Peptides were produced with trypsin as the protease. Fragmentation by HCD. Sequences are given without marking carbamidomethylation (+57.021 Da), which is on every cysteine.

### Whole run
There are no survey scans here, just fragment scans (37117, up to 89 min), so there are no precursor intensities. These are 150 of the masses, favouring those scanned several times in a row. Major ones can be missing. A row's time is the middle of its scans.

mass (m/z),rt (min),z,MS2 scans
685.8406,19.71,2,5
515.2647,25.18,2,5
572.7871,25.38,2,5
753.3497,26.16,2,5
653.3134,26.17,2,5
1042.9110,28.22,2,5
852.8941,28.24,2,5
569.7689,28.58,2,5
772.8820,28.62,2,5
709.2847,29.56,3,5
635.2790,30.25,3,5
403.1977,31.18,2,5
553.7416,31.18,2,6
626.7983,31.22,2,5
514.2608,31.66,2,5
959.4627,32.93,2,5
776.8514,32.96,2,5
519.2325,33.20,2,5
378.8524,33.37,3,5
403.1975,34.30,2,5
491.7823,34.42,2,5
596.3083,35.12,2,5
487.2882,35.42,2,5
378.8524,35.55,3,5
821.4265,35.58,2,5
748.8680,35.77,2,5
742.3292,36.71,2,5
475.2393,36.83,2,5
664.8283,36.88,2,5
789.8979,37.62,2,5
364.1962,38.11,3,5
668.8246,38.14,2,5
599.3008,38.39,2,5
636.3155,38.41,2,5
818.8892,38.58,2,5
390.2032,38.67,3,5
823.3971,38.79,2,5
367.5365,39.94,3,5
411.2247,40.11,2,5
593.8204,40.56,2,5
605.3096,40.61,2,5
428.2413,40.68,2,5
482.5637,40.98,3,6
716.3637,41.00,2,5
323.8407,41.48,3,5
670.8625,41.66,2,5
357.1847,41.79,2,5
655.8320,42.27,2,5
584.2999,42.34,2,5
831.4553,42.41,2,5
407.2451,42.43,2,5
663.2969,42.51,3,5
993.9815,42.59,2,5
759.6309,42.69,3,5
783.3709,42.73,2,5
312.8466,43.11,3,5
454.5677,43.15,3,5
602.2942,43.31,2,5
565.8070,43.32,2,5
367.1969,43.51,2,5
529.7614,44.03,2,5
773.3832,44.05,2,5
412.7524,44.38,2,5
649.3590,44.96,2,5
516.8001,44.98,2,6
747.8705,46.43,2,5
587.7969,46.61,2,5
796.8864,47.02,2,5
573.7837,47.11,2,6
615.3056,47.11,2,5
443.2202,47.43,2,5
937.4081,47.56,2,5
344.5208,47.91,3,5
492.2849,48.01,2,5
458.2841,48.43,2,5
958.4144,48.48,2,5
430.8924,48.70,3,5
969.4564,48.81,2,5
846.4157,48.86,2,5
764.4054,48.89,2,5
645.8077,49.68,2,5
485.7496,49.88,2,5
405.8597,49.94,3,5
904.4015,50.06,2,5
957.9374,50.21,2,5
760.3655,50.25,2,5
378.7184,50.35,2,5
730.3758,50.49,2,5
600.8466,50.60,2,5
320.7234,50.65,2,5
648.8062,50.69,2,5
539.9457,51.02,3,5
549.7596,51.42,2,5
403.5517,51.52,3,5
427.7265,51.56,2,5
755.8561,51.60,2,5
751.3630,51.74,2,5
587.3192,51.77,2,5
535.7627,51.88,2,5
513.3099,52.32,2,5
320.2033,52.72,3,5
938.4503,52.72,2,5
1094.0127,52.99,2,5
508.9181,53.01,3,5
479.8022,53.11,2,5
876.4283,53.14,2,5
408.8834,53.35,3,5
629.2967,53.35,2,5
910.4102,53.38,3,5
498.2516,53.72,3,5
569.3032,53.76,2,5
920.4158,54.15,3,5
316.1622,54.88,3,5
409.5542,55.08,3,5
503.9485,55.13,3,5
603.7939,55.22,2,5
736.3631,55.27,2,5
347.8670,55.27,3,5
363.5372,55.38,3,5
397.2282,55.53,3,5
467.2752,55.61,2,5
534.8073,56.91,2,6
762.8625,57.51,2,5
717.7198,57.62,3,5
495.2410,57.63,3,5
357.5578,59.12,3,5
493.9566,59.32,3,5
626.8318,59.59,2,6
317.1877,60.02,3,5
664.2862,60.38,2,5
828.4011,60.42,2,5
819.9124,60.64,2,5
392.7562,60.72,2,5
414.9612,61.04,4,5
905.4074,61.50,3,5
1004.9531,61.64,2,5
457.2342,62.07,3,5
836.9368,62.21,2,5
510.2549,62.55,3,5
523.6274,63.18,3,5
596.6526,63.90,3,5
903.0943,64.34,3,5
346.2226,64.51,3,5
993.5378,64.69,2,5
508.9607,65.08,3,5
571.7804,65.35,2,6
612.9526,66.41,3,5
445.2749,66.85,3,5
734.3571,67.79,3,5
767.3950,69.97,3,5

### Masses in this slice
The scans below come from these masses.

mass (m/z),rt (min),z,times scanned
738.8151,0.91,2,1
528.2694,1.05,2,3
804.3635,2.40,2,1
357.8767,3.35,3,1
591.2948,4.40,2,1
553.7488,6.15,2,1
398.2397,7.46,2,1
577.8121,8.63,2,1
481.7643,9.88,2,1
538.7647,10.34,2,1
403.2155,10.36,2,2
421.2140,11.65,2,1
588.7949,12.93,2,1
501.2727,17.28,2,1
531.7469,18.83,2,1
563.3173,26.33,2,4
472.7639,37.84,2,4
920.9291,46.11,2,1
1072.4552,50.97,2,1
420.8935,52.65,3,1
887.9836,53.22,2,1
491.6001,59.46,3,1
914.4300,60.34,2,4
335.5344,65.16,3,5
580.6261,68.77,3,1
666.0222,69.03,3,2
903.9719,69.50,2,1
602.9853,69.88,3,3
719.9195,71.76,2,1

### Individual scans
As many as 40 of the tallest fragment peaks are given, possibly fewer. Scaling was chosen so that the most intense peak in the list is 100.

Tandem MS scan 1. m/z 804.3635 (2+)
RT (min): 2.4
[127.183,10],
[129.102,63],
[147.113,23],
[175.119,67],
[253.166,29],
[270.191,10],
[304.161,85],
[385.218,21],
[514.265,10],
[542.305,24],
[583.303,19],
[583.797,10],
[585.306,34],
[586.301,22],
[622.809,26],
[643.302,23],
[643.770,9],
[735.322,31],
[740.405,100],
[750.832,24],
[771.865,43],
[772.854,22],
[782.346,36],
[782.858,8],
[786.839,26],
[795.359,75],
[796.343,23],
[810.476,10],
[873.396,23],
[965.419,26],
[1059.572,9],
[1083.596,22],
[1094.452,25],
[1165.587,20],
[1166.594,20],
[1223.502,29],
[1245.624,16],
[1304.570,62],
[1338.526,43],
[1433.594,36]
First choice: LRDEETESTNEER
Match confidence: confident, 99%
Assigned peaks:
| m/z | ion |
|---|---|
| 175.119 | y(1) |
| 304.161 | y(2) |
| 735.322 | y(6) |
| 965.419 | y(8) |
| 1094.452 | y(9) |
| 1223.502 | y(10) |
| 1338.526 | y(11) |
| 270.191 | b(2) |
| 385.218 | b(3) |
| 514.265 | b(4) |
| 643.302 | b(5) |
| 873.396 | b(7) |
| 1304.570 | b(11) |
| 1433.594 | b(12) |
| 253.166 | b(2)-NH3 |
| 643.770 | b(11)-H2O(2+) |
| 795.359 | precursor-H2O(2+) |

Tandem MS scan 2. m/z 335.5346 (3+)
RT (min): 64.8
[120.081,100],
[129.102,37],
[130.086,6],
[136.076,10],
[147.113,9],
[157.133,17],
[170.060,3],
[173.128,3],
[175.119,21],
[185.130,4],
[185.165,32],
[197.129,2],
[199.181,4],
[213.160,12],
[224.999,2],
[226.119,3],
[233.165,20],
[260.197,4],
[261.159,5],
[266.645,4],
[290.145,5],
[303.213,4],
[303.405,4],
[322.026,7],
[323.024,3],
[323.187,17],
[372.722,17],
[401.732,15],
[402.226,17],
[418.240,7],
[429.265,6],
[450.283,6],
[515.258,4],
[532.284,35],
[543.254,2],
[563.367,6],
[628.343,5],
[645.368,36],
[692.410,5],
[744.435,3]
First choice: FLVIDRNK
Match confidence: confident, 99%
Assigned peaks:
| m/z | ion |
|---|---|
| 147.113 | y(1) |
| 532.284 | y(4) |
| 266.645 | y(4)(2+) |
| 645.368 | y(5) |
| 323.187 | y(5)(2+) |
| 429.265 | y(7)(2+) |
| 261.159 | b(2) |
| 744.435 | b(6) |
| 372.722 | b(6)(2+) |
| 129.102 | y(1)-H2O |
| 130.086 | y(1)-NH3 |
| 515.258 | y(4)-NH3 |
| 628.343 | y(5)-NH3 |
| 233.165 | a(2) |
| 185.165 | internal-LV-CO |
| 213.160 | internal-LV |
| 120.081 | immonium F |

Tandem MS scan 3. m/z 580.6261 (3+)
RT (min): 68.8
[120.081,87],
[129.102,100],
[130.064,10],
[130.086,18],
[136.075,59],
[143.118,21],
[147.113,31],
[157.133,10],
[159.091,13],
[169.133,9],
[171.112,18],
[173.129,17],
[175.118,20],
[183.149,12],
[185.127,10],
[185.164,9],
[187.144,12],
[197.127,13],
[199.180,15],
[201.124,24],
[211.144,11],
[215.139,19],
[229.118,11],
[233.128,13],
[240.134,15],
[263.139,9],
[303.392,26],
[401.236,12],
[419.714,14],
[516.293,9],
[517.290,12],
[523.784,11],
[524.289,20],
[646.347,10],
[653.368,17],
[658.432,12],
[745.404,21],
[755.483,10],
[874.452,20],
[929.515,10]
First choice: PYKQWYEDLEQIK
Match confidence: fairly confident, 90%
Assigned peaks:
| m/z | ion |
|---|---|
| 147.113 | y(1) |
| 517.290 | y(4) |
| 745.404 | y(6) |
| 874.452 | y(7) |
| 129.102 | y(1)-H2O |
| 130.086 | y(1)-NH3 |
| 233.128 | a(2) |
| 136.075 | immonium Y |
| 159.091 | immonium W |

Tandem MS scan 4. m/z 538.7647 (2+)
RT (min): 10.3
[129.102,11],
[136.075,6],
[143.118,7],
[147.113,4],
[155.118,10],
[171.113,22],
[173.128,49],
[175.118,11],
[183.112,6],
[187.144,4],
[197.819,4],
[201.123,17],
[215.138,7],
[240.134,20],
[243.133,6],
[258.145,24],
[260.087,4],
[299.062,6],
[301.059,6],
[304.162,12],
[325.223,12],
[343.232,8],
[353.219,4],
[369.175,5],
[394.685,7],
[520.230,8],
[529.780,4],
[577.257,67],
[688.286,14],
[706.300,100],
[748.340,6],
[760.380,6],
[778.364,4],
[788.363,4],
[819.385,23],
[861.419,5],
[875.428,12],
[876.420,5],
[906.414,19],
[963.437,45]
First choice: LGSIEGSEER
Match confidence: confident, 99%
Assigned peaks:
| m/z | ion |
|---|---|
| 175.118 | y(1) |
| 304.162 | y(2) |
| 577.257 | y(5) |
| 706.300 | y(6) |
| 819.385 | y(7) |
| 906.414 | y(8) |
| 963.437 | y(9) |
| 171.113 | b(2) |
| 258.145 | b(3) |
| 688.286 | y(6)-H2O |
| 240.134 | b(3)-H2O |
| 353.219 | b(4)-H2O |
| 143.118 | a(2) |
| 173.128 | internal-SI-CO |
| 183.112 | internal-SI-H2O |
| 201.123 | internal-SI |
| 215.138 | internal-IE-CO |
| 243.133 | internal-IE |

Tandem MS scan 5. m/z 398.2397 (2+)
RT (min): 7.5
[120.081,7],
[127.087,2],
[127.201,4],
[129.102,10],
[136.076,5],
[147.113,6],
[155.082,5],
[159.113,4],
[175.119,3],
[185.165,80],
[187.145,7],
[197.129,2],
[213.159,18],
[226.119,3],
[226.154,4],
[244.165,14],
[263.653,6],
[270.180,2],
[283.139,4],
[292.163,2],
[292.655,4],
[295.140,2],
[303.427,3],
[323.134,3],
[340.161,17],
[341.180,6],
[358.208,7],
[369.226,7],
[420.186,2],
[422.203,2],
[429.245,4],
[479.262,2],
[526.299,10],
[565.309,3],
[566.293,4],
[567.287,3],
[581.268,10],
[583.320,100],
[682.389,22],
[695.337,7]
First choice: LVGPANPK
Match confidence: tentative, 50%
Not ruled out: IVGPANPK (tentative, 50%)
These differ only by I and L, which have the same mass.
Assigned peaks (first sequence):
| m/z | ion |
|---|---|
| 147.113 | y(1) |
| 244.165 | y(2) |
| 358.208 | y(3) |
| 429.245 | y(4) |
| 526.299 | y(5) |
| 263.653 | y(5)(2+) |
| 583.320 | y(6) |
| 292.163 | y(6)(2+) |
| 682.389 | y(7) |
| 213.159 | b(2) |
| 270.180 | b(3) |
| 129.102 | y(1)-H2O |
| 226.154 | y(2)-H2O |
| 341.180 | y(3)-NH3 |
| 566.293 | y(6)-NH3 |
| 185.165 | a(2) |
| 127.087 | internal-GP-CO |
| 155.082 | internal-GP |
| 226.119 | internal-GPA |
| 283.139 | internal-PAN |
| 340.161 | internal-GPAN |

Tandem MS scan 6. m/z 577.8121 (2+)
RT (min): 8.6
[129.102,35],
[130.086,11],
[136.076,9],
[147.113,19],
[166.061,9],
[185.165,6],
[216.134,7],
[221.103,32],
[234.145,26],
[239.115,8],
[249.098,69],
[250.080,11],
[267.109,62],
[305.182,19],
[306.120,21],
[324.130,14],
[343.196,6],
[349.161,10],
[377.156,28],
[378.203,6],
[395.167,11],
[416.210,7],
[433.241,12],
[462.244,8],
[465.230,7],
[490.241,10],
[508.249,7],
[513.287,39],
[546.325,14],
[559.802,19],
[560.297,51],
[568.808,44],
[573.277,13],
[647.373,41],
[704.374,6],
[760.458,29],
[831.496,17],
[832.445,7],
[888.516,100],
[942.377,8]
First choice: EHGAITLQASK
Match confidence: confident, 99%
Assigned peaks:
| m/z | ion |
|---|---|
| 147.113 | y(1) |
| 234.145 | y(2) |
| 305.182 | y(3) |
| 433.241 | y(4) |
| 546.325 | y(5) |
| 647.373 | y(6) |
| 760.458 | y(7) |
| 831.496 | y(8) |
| 888.516 | y(9) |
| 513.287 | y(10)(2+) |
| 267.109 | b(2) |
| 324.130 | b(3) |
| 395.167 | b(4) |
| 508.249 | b(5) |
| 129.102 | y(1)-H2O |
| 130.086 | y(1)-NH3 |
| 216.134 | y(2)-H2O |
| 416.210 | y(4)-NH3 |
| 249.098 | b(2)-H2O |
| 306.120 | b(3)-H2O |
| 377.156 | b(4)-H2O |
| 490.241 | b(5)-H2O |
| 704.374 | b(7)-H2O |
| 239.115 | a(2) |
| 568.808 | precursor-H2O(2+) |
| 343.196 | internal-TLQ |

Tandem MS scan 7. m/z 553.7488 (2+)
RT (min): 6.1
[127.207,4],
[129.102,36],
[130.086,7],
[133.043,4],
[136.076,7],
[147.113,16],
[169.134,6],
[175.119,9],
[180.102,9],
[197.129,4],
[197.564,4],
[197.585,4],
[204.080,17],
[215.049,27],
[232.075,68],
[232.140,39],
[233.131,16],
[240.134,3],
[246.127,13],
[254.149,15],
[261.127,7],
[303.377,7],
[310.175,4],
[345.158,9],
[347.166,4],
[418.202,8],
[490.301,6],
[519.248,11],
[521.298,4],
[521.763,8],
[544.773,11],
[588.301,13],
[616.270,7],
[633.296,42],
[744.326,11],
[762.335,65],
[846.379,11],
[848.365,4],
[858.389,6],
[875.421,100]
First choice: ACLENTADGR
Match confidence: confident, 99%
Assigned peaks:
| m/z | ion |
|---|---|
| 175.119 | y(1) |
| 232.140 | y(2) |
| 347.166 | y(3) |
| 418.202 | y(4) |
| 519.248 | y(5) |
| 633.296 | y(6) |
| 762.335 | y(7) |
| 875.421 | y(8) |
| 232.075 | b(2) |
| 345.158 | b(3) |
| 616.270 | y(6)-NH3 |
| 744.326 | y(7)-H2O |
| 858.389 | y(8)-NH3 |
| 204.080 | a(2) |
| 133.043 | immonium C(cam) |

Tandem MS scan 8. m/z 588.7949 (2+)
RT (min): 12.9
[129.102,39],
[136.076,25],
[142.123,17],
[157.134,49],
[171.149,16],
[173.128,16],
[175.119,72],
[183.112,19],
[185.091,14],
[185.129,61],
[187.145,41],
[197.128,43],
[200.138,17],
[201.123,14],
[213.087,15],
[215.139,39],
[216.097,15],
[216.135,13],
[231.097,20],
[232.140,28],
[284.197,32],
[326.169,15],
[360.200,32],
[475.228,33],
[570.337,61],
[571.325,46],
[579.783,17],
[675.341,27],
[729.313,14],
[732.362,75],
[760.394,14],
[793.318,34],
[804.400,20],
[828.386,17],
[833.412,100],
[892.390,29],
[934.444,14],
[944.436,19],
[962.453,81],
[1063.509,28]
First choice: LTETGSLDANR
Match confidence: confident, 99%
Assigned peaks:
| m/z | ion |
|---|---|
| 175.119 | y(1) |
| 360.200 | y(3) |
| 475.228 | y(4) |
| 675.341 | y(6) |
| 732.362 | y(7) |
| 833.412 | y(8) |
| 962.453 | y(9) |
| 1063.509 | y(10) |
| 215.139 | b(2) |
| 944.436 | y(9)-H2O |
| 197.128 | b(2)-H2O |
| 326.169 | b(3)-H2O |
| 187.145 | a(2) |
| 173.128 | internal-SL-CO |
| 183.112 | internal-SL-H2O |
| 201.123 | internal-SL |
| 213.087 | internal-TE-H2O |
| 231.097 | internal-TE |

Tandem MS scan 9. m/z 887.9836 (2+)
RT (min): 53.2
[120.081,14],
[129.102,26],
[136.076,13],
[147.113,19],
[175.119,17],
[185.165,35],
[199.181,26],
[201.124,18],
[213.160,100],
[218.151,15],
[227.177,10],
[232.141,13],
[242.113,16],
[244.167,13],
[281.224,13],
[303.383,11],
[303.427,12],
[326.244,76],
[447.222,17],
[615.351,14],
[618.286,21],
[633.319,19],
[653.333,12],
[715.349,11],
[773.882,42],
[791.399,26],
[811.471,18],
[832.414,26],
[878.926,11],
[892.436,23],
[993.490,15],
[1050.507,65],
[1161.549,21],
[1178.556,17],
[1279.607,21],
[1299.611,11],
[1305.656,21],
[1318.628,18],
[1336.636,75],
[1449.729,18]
First choice: IVLIGTQGTTGTSVNDAK
Match confidence: confident, 99%
Assigned peaks:
| m/z | ion |
|---|---|
| 147.113 | y(1) |
| 218.151 | y(2) |
| 447.222 | y(4) |
| 633.319 | y(6) |
| 791.399 | y(8) |
| 892.436 | y(9) |
| 993.490 | y(10) |
| 1050.507 | y(11) |
| 1178.556 | y(12) |
| 1279.607 | y(13) |
| 1336.636 | y(14) |
| 1449.729 | y(15) |
| 213.160 | b(2) |
| 326.244 | b(3) |
| 129.102 | y(1)-H2O |
| 201.124 | y(2)-NH3 |
| 1161.549 | y(12)-NH3 |
| 1318.628 | y(14)-H2O |
| 185.165 | a(2) |
| 199.181 | internal-LI-CO |
| 227.177 | internal-LI |

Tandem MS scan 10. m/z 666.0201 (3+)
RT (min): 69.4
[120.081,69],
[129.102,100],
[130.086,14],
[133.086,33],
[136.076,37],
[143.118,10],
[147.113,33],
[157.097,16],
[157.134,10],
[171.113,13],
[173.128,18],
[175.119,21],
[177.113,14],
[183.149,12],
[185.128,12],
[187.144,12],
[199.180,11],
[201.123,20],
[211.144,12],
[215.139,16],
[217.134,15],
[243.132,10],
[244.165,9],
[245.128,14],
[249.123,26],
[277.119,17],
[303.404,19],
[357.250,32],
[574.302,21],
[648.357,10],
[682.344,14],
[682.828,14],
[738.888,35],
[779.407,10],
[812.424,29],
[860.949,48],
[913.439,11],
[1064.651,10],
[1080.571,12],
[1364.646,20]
First choice: GVSSASLEALNYVDSLNKK selected as M+1
Match confidence: tentative, 60%
Assigned peaks:
| m/z | ion |
|---|---|
| 147.113 | y(1) |
| 1080.571 | y(9) |
| 157.097 | b(2) |
| 130.086 | y(1)-NH3 |
| 129.102 | a(2) |
| 136.076 | immonium Y |

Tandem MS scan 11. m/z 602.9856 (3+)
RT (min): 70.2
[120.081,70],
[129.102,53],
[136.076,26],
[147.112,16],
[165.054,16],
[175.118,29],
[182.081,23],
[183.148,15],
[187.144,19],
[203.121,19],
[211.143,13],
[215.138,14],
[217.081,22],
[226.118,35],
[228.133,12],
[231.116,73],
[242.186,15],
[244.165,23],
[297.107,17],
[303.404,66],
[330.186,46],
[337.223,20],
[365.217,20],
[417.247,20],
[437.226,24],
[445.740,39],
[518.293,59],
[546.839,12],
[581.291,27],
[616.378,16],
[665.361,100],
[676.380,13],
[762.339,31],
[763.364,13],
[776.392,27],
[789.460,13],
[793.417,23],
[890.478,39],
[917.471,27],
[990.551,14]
First choice: LKNIFGEDPQFTIER
Match confidence: tentative, 50%
Not ruled out: LKNLFGEDPQFTIER (tentative, 50%)
These differ only by I and L, which have the same mass.
Assigned peaks (first sequence):
| m/z | ion |
|---|---|
| 175.118 | y(1) |
| 417.247 | y(3) |
| 518.293 | y(4) |
| 665.361 | y(5) |
| 793.417 | y(6) |
| 890.478 | y(7) |
| 445.740 | y(7)(2+) |
| 242.186 | b(2) |
| 616.378 | b(5) |
| 917.471 | b(8) |
| 776.392 | y(6)-NH3 |
| 437.226 | y(7)-NH3(2+) |
| 187.144 | internal-TI-CO |
| 215.138 | internal-TI |
| 226.118 | internal-PQ |
| 228.133 | internal-NI |
| 120.081 | immonium F |

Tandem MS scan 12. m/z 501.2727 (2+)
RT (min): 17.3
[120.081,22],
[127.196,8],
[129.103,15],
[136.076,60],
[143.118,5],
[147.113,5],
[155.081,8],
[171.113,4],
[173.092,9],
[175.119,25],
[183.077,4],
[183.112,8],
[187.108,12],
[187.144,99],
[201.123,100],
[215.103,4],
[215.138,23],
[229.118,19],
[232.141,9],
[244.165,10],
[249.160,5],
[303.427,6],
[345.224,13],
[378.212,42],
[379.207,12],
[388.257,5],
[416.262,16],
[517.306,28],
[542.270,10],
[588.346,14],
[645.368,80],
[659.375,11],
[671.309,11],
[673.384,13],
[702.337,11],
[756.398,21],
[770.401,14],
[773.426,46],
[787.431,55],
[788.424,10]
First choice: DIQGATAAVR
Match confidence: confident, 99%
Assigned peaks:
| m/z | ion |
|---|---|
| 175.119 | y(1) |
| 345.224 | y(3) |
| 416.262 | y(4) |
| 517.306 | y(5) |
| 588.346 | y(6) |
| 645.368 | y(7) |
| 773.426 | y(8) |
| 229.118 | b(2) |
| 756.398 | y(8)-NH3 |
| 378.212 | y(8)-H2O(2+) |
| 201.123 | a(2) |
| 143.118 | internal-AV-CO |
| 155.081 | internal-AT-H2O |
| 171.113 | internal-AV |
| 173.092 | internal-AT |

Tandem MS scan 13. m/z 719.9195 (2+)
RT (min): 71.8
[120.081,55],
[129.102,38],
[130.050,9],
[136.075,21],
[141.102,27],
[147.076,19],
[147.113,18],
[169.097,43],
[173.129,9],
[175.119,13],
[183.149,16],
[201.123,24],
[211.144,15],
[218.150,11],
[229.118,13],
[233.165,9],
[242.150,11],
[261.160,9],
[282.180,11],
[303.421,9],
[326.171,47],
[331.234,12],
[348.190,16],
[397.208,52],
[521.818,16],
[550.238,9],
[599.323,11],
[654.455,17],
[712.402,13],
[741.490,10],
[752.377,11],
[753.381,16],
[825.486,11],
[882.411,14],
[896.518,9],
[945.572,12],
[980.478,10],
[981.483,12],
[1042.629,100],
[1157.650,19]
First choice: APLDPGFSPLILAK
Match confidence: confident, 99%
Assigned peaks:
| m/z | ion |
|---|---|
| 147.113 | y(1) |
| 218.150 | y(2) |
| 331.234 | y(3) |
| 654.455 | y(6) |
| 741.490 | y(7) |
| 945.572 | y(9) |
| 1042.629 | y(10) |
| 521.818 | y(10)(2+) |
| 1157.650 | y(11) |
| 169.097 | b(2) |
| 282.180 | b(3) |
| 397.208 | b(4) |
| 129.102 | y(1)-H2O |
| 201.123 | y(2)-NH3 |
| 141.102 | a(2) |
| 183.149 | internal-PL-CO |
| 211.144 | internal-PL |
| 229.118 | internal-LD |
| 326.171 | internal-PLD |
| 120.081 | immonium F |

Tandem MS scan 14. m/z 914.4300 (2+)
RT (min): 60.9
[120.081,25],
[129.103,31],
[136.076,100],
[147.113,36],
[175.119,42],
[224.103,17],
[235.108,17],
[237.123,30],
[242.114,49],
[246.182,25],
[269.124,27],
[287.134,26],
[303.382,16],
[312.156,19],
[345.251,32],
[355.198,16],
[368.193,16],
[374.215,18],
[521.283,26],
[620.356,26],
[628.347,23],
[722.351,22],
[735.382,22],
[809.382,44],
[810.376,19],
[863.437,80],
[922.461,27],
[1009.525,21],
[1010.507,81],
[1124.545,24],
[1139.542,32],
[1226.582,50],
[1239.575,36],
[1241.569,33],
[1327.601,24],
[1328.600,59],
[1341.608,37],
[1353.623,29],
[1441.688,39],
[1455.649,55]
First choice: ASTINDSEFGADVFAQR
Match confidence: confident, 99%
Assigned peaks:
| m/z | ion |
|---|---|
| 175.119 | y(1) |
| 374.215 | y(3) |
| 521.283 | y(4) |
| 620.356 | y(5) |
| 735.382 | y(6) |
| 863.437 | y(8) |
| 1010.507 | y(9) |
| 1139.542 | y(10) |
| 1226.582 | y(11) |
| 1341.608 | y(12) |
| 1455.649 | y(13) |
| 242.114 | b(3)-H2O |
| 355.198 | b(4)-H2O |
| 120.081 | immonium F |

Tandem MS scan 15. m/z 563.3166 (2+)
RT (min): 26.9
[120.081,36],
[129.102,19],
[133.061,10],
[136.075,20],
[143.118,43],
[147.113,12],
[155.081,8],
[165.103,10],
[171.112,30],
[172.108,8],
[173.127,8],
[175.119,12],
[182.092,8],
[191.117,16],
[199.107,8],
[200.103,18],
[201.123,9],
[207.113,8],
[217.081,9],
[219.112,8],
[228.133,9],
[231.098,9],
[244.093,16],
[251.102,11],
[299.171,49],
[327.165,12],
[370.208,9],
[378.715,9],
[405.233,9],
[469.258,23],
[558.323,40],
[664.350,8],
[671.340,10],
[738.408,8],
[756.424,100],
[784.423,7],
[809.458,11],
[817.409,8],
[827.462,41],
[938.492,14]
First choice: IGGAAAGVPGEVK
Match confidence: fairly confident, 90%
Assigned peaks:
| m/z | ion |
|---|---|
| 147.113 | y(1) |
| 756.424 | y(8) |
| 378.715 | y(8)(2+) |
| 827.462 | y(9) |
| 171.112 | b(2) |
| 228.133 | b(3) |
| 299.171 | b(4) |
| 370.208 | b(5) |
| 129.102 | y(1)-H2O |
| 738.408 | y(8)-H2O |
| 809.458 | y(9)-H2O |
| 405.233 | y(9)-H2O(2+) |
| 938.492 | y(11)-NH3 |
| 469.258 | y(11)-H2O(2+) |
| 143.118 | a(2) |
| 155.081 | internal-PG |
| 200.103 | internal-GAA |

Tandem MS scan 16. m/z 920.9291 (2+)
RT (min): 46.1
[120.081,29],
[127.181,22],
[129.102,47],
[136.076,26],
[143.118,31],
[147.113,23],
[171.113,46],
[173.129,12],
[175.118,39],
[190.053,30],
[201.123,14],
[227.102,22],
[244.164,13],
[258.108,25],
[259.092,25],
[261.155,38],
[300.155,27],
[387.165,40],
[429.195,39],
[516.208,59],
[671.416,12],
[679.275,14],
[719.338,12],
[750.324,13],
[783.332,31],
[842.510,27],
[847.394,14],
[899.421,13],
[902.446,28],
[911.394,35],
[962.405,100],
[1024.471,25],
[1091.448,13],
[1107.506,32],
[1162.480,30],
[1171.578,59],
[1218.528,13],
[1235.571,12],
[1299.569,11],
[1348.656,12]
First choice: AVEELQM[Oxidation]LQEM[Dioxidation]MVNK
Match confidence: tentative, 55%
Not ruled out: AVEELQM[Oxidation]LQEMM[Dioxidation]VNK (doubtful, 35%)
Too few site-determining ions to place the modification firmly.
Assigned peaks (first sequence):
| m/z | ion |
|---|---|
| 147.113 | y(1) |
| 261.155 | y(2) |
| 783.332 | y(6) |
| 911.394 | y(7) |
| 1024.471 | y(8) |
| 1299.569 | y(10) |
| 171.113 | b(2) |
| 300.155 | b(3) |
| 429.195 | b(4) |
| 129.102 | y(1)-H2O |
| 1235.571 | y(10)-CH4SO |
| 1348.656 | y(11)-CH4SO |
| 143.118 | a(2) |

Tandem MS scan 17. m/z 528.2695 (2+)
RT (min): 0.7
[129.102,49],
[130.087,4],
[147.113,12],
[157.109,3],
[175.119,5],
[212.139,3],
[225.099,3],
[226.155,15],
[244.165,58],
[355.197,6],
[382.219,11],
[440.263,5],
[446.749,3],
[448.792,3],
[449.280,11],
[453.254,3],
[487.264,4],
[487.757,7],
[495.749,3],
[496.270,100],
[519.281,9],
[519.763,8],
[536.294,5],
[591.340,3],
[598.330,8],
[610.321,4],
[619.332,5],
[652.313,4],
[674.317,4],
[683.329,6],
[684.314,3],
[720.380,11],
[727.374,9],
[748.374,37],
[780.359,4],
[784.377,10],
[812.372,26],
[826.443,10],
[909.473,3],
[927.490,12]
First choice: RGPAPGM[Oxidation]EPK
Match confidence: confident, 99%
Assigned peaks:
| m/z | ion |
|---|---|
| 147.113 | y(1) |
| 244.165 | y(2) |
| 674.317 | y(6) |
| 382.219 | b(4) |
| 536.294 | b(6) |
| 683.329 | b(7) |
| 812.372 | b(8) |
| 129.102 | y(1)-H2O |
| 130.087 | y(1)-NH3 |
| 226.155 | y(2)-H2O |
| 355.197 | y(3)-H2O |
| 610.321 | y(6)-CH4SO |
| 619.332 | b(7)-CH4SO |
| 748.374 | b(8)-CH4SO |
| 784.377 | a(8) |
| 496.270 | precursor-CH4SO(2+) |

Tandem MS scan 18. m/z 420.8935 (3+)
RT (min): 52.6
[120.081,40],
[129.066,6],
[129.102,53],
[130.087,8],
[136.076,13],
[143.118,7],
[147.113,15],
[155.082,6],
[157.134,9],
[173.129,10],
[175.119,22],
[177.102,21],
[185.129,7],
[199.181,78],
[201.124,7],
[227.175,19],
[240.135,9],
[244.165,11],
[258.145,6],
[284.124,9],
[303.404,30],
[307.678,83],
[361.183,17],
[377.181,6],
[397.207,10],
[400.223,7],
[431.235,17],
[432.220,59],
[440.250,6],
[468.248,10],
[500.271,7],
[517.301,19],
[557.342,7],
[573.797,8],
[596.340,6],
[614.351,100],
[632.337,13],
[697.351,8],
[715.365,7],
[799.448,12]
First choice: KEELQSIAGER selected as M+1
Match confidence: confident, 99%
Assigned peaks:
| m/z | ion |
|---|---|
| 175.119 | y(1) |
| 361.183 | y(3) |
| 432.220 | y(4) |
| 632.337 | y(6) |
| 258.145 | b(2) |
| 500.271 | b(4) |
| 715.365 | b(6) |
| 240.135 | b(2)-H2O |
| 697.351 | b(6)-H2O |

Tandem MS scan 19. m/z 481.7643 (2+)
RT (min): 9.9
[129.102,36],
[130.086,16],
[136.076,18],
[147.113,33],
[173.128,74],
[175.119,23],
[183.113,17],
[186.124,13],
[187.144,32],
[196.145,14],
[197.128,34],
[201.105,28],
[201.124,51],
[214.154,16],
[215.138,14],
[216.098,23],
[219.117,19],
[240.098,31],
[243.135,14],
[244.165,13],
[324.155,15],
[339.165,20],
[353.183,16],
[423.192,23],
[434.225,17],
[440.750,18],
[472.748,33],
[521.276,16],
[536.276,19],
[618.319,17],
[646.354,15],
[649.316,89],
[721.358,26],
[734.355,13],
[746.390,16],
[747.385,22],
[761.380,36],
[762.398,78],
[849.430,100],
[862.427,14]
First choice: ISISQSEAK
Match confidence: confident, 99%
Assigned peaks:
| m/z | ion |
|---|---|
| 147.113 | y(1) |
| 434.225 | y(4) |
| 649.316 | y(6) |
| 762.398 | y(7) |
| 849.430 | y(8) |
| 201.124 | b(2) |
| 129.102 | y(1)-H2O |
| 130.086 | y(1)-NH3 |
| 183.113 | b(2)-H2O |
| 173.128 | a(2) |
| 216.098 | internal-SQ |

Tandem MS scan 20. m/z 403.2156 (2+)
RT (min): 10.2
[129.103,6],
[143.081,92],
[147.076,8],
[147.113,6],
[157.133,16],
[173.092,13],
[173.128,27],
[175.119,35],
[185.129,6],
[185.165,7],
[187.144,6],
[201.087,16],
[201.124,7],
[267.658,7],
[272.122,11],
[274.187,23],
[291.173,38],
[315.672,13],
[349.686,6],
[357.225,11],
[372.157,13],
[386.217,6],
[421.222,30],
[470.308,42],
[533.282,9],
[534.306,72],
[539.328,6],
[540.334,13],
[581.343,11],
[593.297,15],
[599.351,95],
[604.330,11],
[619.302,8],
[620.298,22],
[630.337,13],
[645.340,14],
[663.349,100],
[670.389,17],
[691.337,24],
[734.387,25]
First choice: AAELM[Oxidation]VR
Match confidence: fairly confident, 95%
Assigned peaks:
| m/z | ion |
|---|---|
| 175.119 | y(1) |
| 274.187 | y(2) |
| 421.222 | y(3) |
| 534.306 | y(4) |
| 267.658 | y(4)(2+) |
| 663.349 | y(5) |
| 734.387 | y(6) |
| 143.081 | b(2) |
| 272.122 | b(3) |
| 357.225 | y(3)-CH4SO |
| 470.308 | y(4)-CH4SO |
| 599.351 | y(5)-CH4SO |
| 645.340 | y(5)-H2O |
| 670.389 | y(6)-CH4SO |
| 173.092 | internal-AE-CO |
| 201.087 | internal-AE |

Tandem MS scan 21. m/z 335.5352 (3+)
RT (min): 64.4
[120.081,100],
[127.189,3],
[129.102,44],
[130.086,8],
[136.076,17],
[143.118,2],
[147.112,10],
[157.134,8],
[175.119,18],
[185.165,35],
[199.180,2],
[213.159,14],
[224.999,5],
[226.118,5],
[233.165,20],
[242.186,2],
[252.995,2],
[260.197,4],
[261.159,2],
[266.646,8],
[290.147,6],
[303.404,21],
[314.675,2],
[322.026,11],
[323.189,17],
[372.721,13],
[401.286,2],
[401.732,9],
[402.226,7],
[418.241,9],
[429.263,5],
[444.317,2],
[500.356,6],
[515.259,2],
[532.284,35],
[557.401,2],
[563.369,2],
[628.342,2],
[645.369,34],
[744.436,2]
Same precursor as scan 2 and at about the same time. The peaks in common include scan 2's b(6), b(6)(2+), y(1), y(4), y(4)(2+), y(5), y(5)(2+) and y(7)(2+).
First choice: FLVIDRNK
Match confidence: confident, 99%
Assigned peaks:
| m/z | ion |
|---|---|
| 147.112 | y(1) |
| 532.284 | y(4) |
| 266.646 | y(4)(2+) |
| 645.369 | y(5) |
| 323.189 | y(5)(2+) |
| 429.263 | y(7)(2+) |
| 261.159 | b(2) |
| 744.436 | b(6) |
| 372.721 | b(6)(2+) |
| 129.102 | y(1)-H2O |
| 130.086 | y(1)-NH3 |
| 515.259 | y(4)-NH3 |
| 628.342 | y(5)-NH3 |
| 314.675 | y(5)-NH3(2+) |
| 233.165 | a(2) |
| 185.165 | internal-LV-CO |
| 213.159 | internal-LV |
| 120.081 | immonium F |

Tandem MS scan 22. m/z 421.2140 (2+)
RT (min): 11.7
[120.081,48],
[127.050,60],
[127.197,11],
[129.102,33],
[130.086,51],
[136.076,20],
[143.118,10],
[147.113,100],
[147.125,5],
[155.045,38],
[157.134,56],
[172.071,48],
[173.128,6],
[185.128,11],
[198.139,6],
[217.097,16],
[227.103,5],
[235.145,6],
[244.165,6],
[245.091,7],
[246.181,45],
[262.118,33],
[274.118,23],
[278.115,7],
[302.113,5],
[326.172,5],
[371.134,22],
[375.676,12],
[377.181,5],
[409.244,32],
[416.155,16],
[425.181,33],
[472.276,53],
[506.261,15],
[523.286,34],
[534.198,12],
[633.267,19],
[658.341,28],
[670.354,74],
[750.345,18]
First choice: GNFNYVK
Match confidence: confident, 99%
Assigned peaks:
| m/z | ion |
|---|---|
| 147.113 | y(1) |
| 246.181 | y(2) |
| 409.244 | y(3) |
| 523.286 | y(4) |
| 670.354 | y(5) |
| 172.071 | b(2) |
| 129.102 | y(1)-H2O |
| 130.086 | y(1)-NH3 |
| 506.261 | y(4)-NH3 |
| 155.045 | b(2)-NH3 |
| 302.113 | b(3)-NH3 |
| 416.155 | b(4)-NH3 |
| 262.118 | internal-NF |
| 278.115 | internal-NY |
| 377.181 | internal-NYV |
| 425.181 | internal-FNY |
| 120.081 | immonium F |
| 136.076 | immonium Y |

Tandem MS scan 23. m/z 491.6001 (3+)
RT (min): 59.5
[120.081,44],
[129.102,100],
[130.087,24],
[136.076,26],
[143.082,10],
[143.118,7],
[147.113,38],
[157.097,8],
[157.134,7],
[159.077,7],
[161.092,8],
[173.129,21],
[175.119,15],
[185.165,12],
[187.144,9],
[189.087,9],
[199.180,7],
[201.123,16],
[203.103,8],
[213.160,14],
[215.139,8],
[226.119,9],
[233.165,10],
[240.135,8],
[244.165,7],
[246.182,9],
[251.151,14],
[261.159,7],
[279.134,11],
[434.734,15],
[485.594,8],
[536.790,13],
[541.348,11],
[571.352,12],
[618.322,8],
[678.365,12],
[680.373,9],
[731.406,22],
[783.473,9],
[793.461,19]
First choice: KEAAPM[Oxidation]EKPEVVK selected as M+1
Match confidence: fairly confident, 85%
Assigned peaks:
| m/z | ion |
|---|---|
| 147.113 | y(1) |
| 246.182 | y(2) |
| 173.129 | y(3)(2+) |
| 571.352 | y(5) |
| 536.790 | y(9)(2+) |
| 129.102 | y(1)-H2O |
| 130.087 | y(1)-NH3 |
| 240.135 | b(2)-H2O |
| 485.594 | precursor-NH3(3+) |

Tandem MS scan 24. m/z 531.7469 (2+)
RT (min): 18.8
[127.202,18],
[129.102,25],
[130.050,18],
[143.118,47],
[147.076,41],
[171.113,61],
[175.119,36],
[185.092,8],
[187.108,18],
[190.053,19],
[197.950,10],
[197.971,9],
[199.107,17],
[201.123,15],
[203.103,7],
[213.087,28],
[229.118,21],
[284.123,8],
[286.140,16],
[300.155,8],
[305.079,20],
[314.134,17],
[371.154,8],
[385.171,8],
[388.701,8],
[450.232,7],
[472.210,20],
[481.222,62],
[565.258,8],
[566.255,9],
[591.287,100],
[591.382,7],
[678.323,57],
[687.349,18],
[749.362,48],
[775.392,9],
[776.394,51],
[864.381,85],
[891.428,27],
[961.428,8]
First choice: TPDASPFGDR
Match confidence: confident, 99%
Assigned peaks:
| m/z | ion |
|---|---|
| 175.119 | y(1) |
| 591.287 | y(5) |
| 678.323 | y(6) |
| 749.362 | y(7) |
| 864.381 | y(8) |
| 961.428 | y(9) |
| 481.222 | y(9)(2+) |
| 199.107 | b(2) |
| 314.134 | b(3) |
| 385.171 | b(4) |
| 171.113 | a(2) |
| 286.140 | a(3) |
| 185.092 | internal-SP |
| 213.087 | internal-PD |
| 284.123 | internal-PDA |
| 371.154 | internal-PDAS |

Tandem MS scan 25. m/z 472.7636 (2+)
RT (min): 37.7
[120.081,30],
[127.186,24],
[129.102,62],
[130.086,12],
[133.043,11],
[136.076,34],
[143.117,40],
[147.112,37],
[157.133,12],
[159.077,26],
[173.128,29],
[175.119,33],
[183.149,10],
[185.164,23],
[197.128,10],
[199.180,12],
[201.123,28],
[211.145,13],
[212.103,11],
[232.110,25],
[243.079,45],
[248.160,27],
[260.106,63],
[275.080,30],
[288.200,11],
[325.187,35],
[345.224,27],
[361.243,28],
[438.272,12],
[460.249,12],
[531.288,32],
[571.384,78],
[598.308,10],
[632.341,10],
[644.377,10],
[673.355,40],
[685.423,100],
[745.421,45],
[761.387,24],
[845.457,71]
First choice: no peptide assigned

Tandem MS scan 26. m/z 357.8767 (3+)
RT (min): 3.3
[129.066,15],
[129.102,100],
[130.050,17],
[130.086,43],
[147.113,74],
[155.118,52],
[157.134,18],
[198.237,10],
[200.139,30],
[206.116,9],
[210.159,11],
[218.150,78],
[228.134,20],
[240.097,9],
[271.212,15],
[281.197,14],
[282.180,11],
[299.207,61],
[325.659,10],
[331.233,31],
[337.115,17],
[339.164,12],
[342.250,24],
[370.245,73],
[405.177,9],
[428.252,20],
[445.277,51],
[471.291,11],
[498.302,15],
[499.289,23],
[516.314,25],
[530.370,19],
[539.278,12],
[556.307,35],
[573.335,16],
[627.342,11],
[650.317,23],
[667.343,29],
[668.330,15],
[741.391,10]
First choice: KVAAEQNLAK
Match confidence: confident, 99%
Assigned peaks:
| m/z | ion |
|---|---|
| 147.113 | y(1) |
| 218.150 | y(2) |
| 331.233 | y(3) |
| 445.277 | y(4) |
| 573.335 | y(5) |
| 299.207 | b(3) |
| 370.245 | b(4) |
| 499.289 | b(5) |
| 627.342 | b(6) |
| 741.391 | b(7) |
| 129.102 | y(1)-H2O |
| 130.086 | y(1)-NH3 |
| 200.139 | y(2)-H2O |
| 428.252 | y(4)-NH3 |
| 556.307 | y(5)-NH3 |
| 210.159 | b(2)-H2O |
| 281.197 | b(3)-H2O |
| 282.180 | b(3)-NH3 |
| 271.212 | a(3) |
| 342.250 | a(4) |
| 471.291 | a(5) |
| 228.134 | internal-NL |

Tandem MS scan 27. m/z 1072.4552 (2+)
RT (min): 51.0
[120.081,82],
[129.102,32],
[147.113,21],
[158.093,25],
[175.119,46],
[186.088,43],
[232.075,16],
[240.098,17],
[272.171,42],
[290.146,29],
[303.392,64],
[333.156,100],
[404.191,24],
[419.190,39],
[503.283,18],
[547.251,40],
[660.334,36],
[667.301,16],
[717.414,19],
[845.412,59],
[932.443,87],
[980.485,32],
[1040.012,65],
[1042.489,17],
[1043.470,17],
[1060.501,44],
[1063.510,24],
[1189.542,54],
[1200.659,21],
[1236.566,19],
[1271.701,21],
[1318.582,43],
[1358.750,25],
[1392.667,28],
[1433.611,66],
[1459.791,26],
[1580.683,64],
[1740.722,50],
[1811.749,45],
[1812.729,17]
First choice: NAFACFDEEQSGQLQEDR
Match confidence: confident, 99%
Assigned peaks:
| m/z | ion |
|---|---|
| 175.119 | y(1) |
| 290.146 | y(2) |
| 419.190 | y(3) |
| 547.251 | y(4) |
| 660.334 | y(5) |
| 845.412 | y(7) |
| 932.443 | y(8) |
| 1060.501 | y(9) |
| 1189.542 | y(10) |
| 1318.582 | y(11) |
| 1433.611 | y(12) |
| 1580.683 | y(13) |
| 1740.722 | y(14) |
| 1811.749 | y(15) |
| 186.088 | b(2) |
| 333.156 | b(3) |
| 404.191 | b(4) |
| 1042.489 | y(9)-H2O |
| 1043.470 | y(9)-NH3 |
| 158.093 | a(2) |
| 232.075 | internal-AC |
| 120.081 | immonium F |

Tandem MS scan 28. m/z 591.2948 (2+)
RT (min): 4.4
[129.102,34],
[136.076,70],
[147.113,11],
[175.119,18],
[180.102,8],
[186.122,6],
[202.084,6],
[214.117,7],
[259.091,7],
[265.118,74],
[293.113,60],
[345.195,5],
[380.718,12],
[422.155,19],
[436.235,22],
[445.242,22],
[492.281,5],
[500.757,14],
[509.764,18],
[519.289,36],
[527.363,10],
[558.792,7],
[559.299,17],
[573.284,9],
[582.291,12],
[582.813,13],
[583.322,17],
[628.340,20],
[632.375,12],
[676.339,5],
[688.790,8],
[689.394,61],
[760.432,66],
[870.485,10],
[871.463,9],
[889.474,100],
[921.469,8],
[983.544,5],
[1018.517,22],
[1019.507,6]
First choice: YEEAGISKER
Match confidence: confident, 99%
Assigned peaks:
| m/z | ion |
|---|---|
| 175.119 | y(1) |
| 519.289 | y(4) |
| 632.375 | y(5) |
| 689.394 | y(6) |
| 760.432 | y(7) |
| 380.718 | y(7)(2+) |
| 889.474 | y(8) |
| 445.242 | y(8)(2+) |
| 1018.517 | y(9) |
| 509.764 | y(9)(2+) |
| 293.113 | b(2) |
| 422.155 | b(3) |
| 871.463 | y(8)-H2O |
| 436.235 | y(8)-H2O(2+) |
| 500.757 | y(9)-H2O(2+) |
| 265.118 | a(2) |
| 582.291 | precursor-H2O(2+) |
| 259.091 | internal-EE |
| 136.076 | immonium Y |

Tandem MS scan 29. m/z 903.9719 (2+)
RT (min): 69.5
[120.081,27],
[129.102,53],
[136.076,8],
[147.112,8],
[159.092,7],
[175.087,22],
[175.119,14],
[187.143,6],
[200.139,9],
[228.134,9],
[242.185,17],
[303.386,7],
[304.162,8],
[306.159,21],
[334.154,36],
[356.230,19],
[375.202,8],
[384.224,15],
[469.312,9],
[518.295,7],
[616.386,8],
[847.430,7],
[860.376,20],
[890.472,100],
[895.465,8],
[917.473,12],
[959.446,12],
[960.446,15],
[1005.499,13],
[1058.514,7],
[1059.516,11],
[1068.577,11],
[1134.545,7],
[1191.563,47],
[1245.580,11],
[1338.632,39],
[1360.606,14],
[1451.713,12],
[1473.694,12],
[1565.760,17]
First choice: LKNIFGEDPQFTIER
Match confidence: tentative, 50%
Not ruled out: LKNLFGEDPQFTIER (tentative, 50%)
These differ only by I and L, which have the same mass.
Assigned peaks (first sequence):
| m/z | ion |
|---|---|
| 175.119 | y(1) |
| 304.162 | y(2) |
| 518.295 | y(4) |
| 890.472 | y(7) |
| 1005.499 | y(8) |
| 1134.545 | y(9) |
| 1191.563 | y(10) |
| 1338.632 | y(11) |
| 1451.713 | y(12) |
| 1565.760 | y(13) |
| 847.430 | y(14)(2+) |
| 242.185 | b(2) |
| 356.230 | b(3) |
| 469.312 | b(4) |
| 616.386 | b(5) |
| 917.473 | b(8) |
| 895.465 | precursor-NH3(2+) |
| 200.139 | internal-NI-CO |
| 228.134 | internal-NI |
| 375.202 | internal-NIF |
| 120.081 | immonium F |

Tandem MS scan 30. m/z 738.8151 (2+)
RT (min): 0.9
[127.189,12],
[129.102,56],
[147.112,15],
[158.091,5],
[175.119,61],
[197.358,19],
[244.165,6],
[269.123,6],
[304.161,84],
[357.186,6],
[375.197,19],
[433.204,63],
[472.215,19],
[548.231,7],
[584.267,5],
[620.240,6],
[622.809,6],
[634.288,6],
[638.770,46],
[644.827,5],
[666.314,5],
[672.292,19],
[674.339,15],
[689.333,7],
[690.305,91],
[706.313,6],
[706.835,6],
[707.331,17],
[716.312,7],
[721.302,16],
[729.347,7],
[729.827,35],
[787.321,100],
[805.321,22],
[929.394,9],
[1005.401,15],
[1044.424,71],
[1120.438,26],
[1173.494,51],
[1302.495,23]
First choice: AERDAEDAADEER
Match confidence: confident, 99%
Assigned peaks:
| m/z | ion |
|---|---|
| 175.119 | y(1) |
| 304.161 | y(2) |
| 433.204 | y(3) |
| 548.231 | y(4) |
| 690.305 | y(6) |
| 805.321 | y(7) |
| 1005.401 | y(9) |
| 1120.438 | y(10) |
| 638.770 | y(11)(2+) |
| 357.186 | b(3) |
| 472.215 | b(4) |
| 672.292 | b(6) |
| 787.321 | b(7) |
| 929.394 | b(9) |
| 1044.424 | b(10) |
| 1302.495 | b(12) |
| 158.091 | y(1)-NH3 |

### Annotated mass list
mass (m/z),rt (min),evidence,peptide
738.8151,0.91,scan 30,AERDAEDAADEER
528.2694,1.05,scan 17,RGPAPGM[Oxidation]EPK
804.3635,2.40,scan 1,LRDEETESTNEER
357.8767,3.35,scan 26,KVAAEQNLAK
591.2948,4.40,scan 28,YEEAGISKER
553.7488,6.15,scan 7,ACLENTADGR
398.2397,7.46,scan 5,LVGPANPK (I or L uncertain)
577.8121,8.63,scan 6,EHGAITLQASK
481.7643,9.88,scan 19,ISISQSEAK
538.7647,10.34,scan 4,LGSIEGSEER
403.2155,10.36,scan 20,AAELM[Oxidation]VR
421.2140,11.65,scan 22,GNFNYVK
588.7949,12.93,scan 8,LTETGSLDANR
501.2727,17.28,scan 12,DIQGATAAVR
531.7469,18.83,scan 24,TPDASPFGDR
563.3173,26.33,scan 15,IGGAAAGVPGEVK
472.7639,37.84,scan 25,unknown
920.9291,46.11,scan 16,AVEELQM[Oxidation]LQEM[Dioxidation]MVNK (site uncertain)
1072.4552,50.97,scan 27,NAFACFDEEQSGQLQEDR
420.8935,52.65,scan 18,KEELQSIAGER selected as M+1
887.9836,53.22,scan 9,IVLIGTQGTTGTSVNDAK
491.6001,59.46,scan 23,KEAAPM[Oxidation]EKPEVVK selected as M+1
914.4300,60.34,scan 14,ASTINDSEFGADVFAQR
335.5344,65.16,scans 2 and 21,FLVIDRNK
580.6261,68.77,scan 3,PYKQWYEDLEQIK
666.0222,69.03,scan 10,GVSSASLEALNYVDSLNKK selected as M+1 (uncertain)
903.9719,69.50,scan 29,LKNIFGEDPQFTIER (I or L uncertain)
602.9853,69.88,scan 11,LKNIFGEDPQFTIER (I or L uncertain)
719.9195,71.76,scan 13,APLDPGFSPLILAK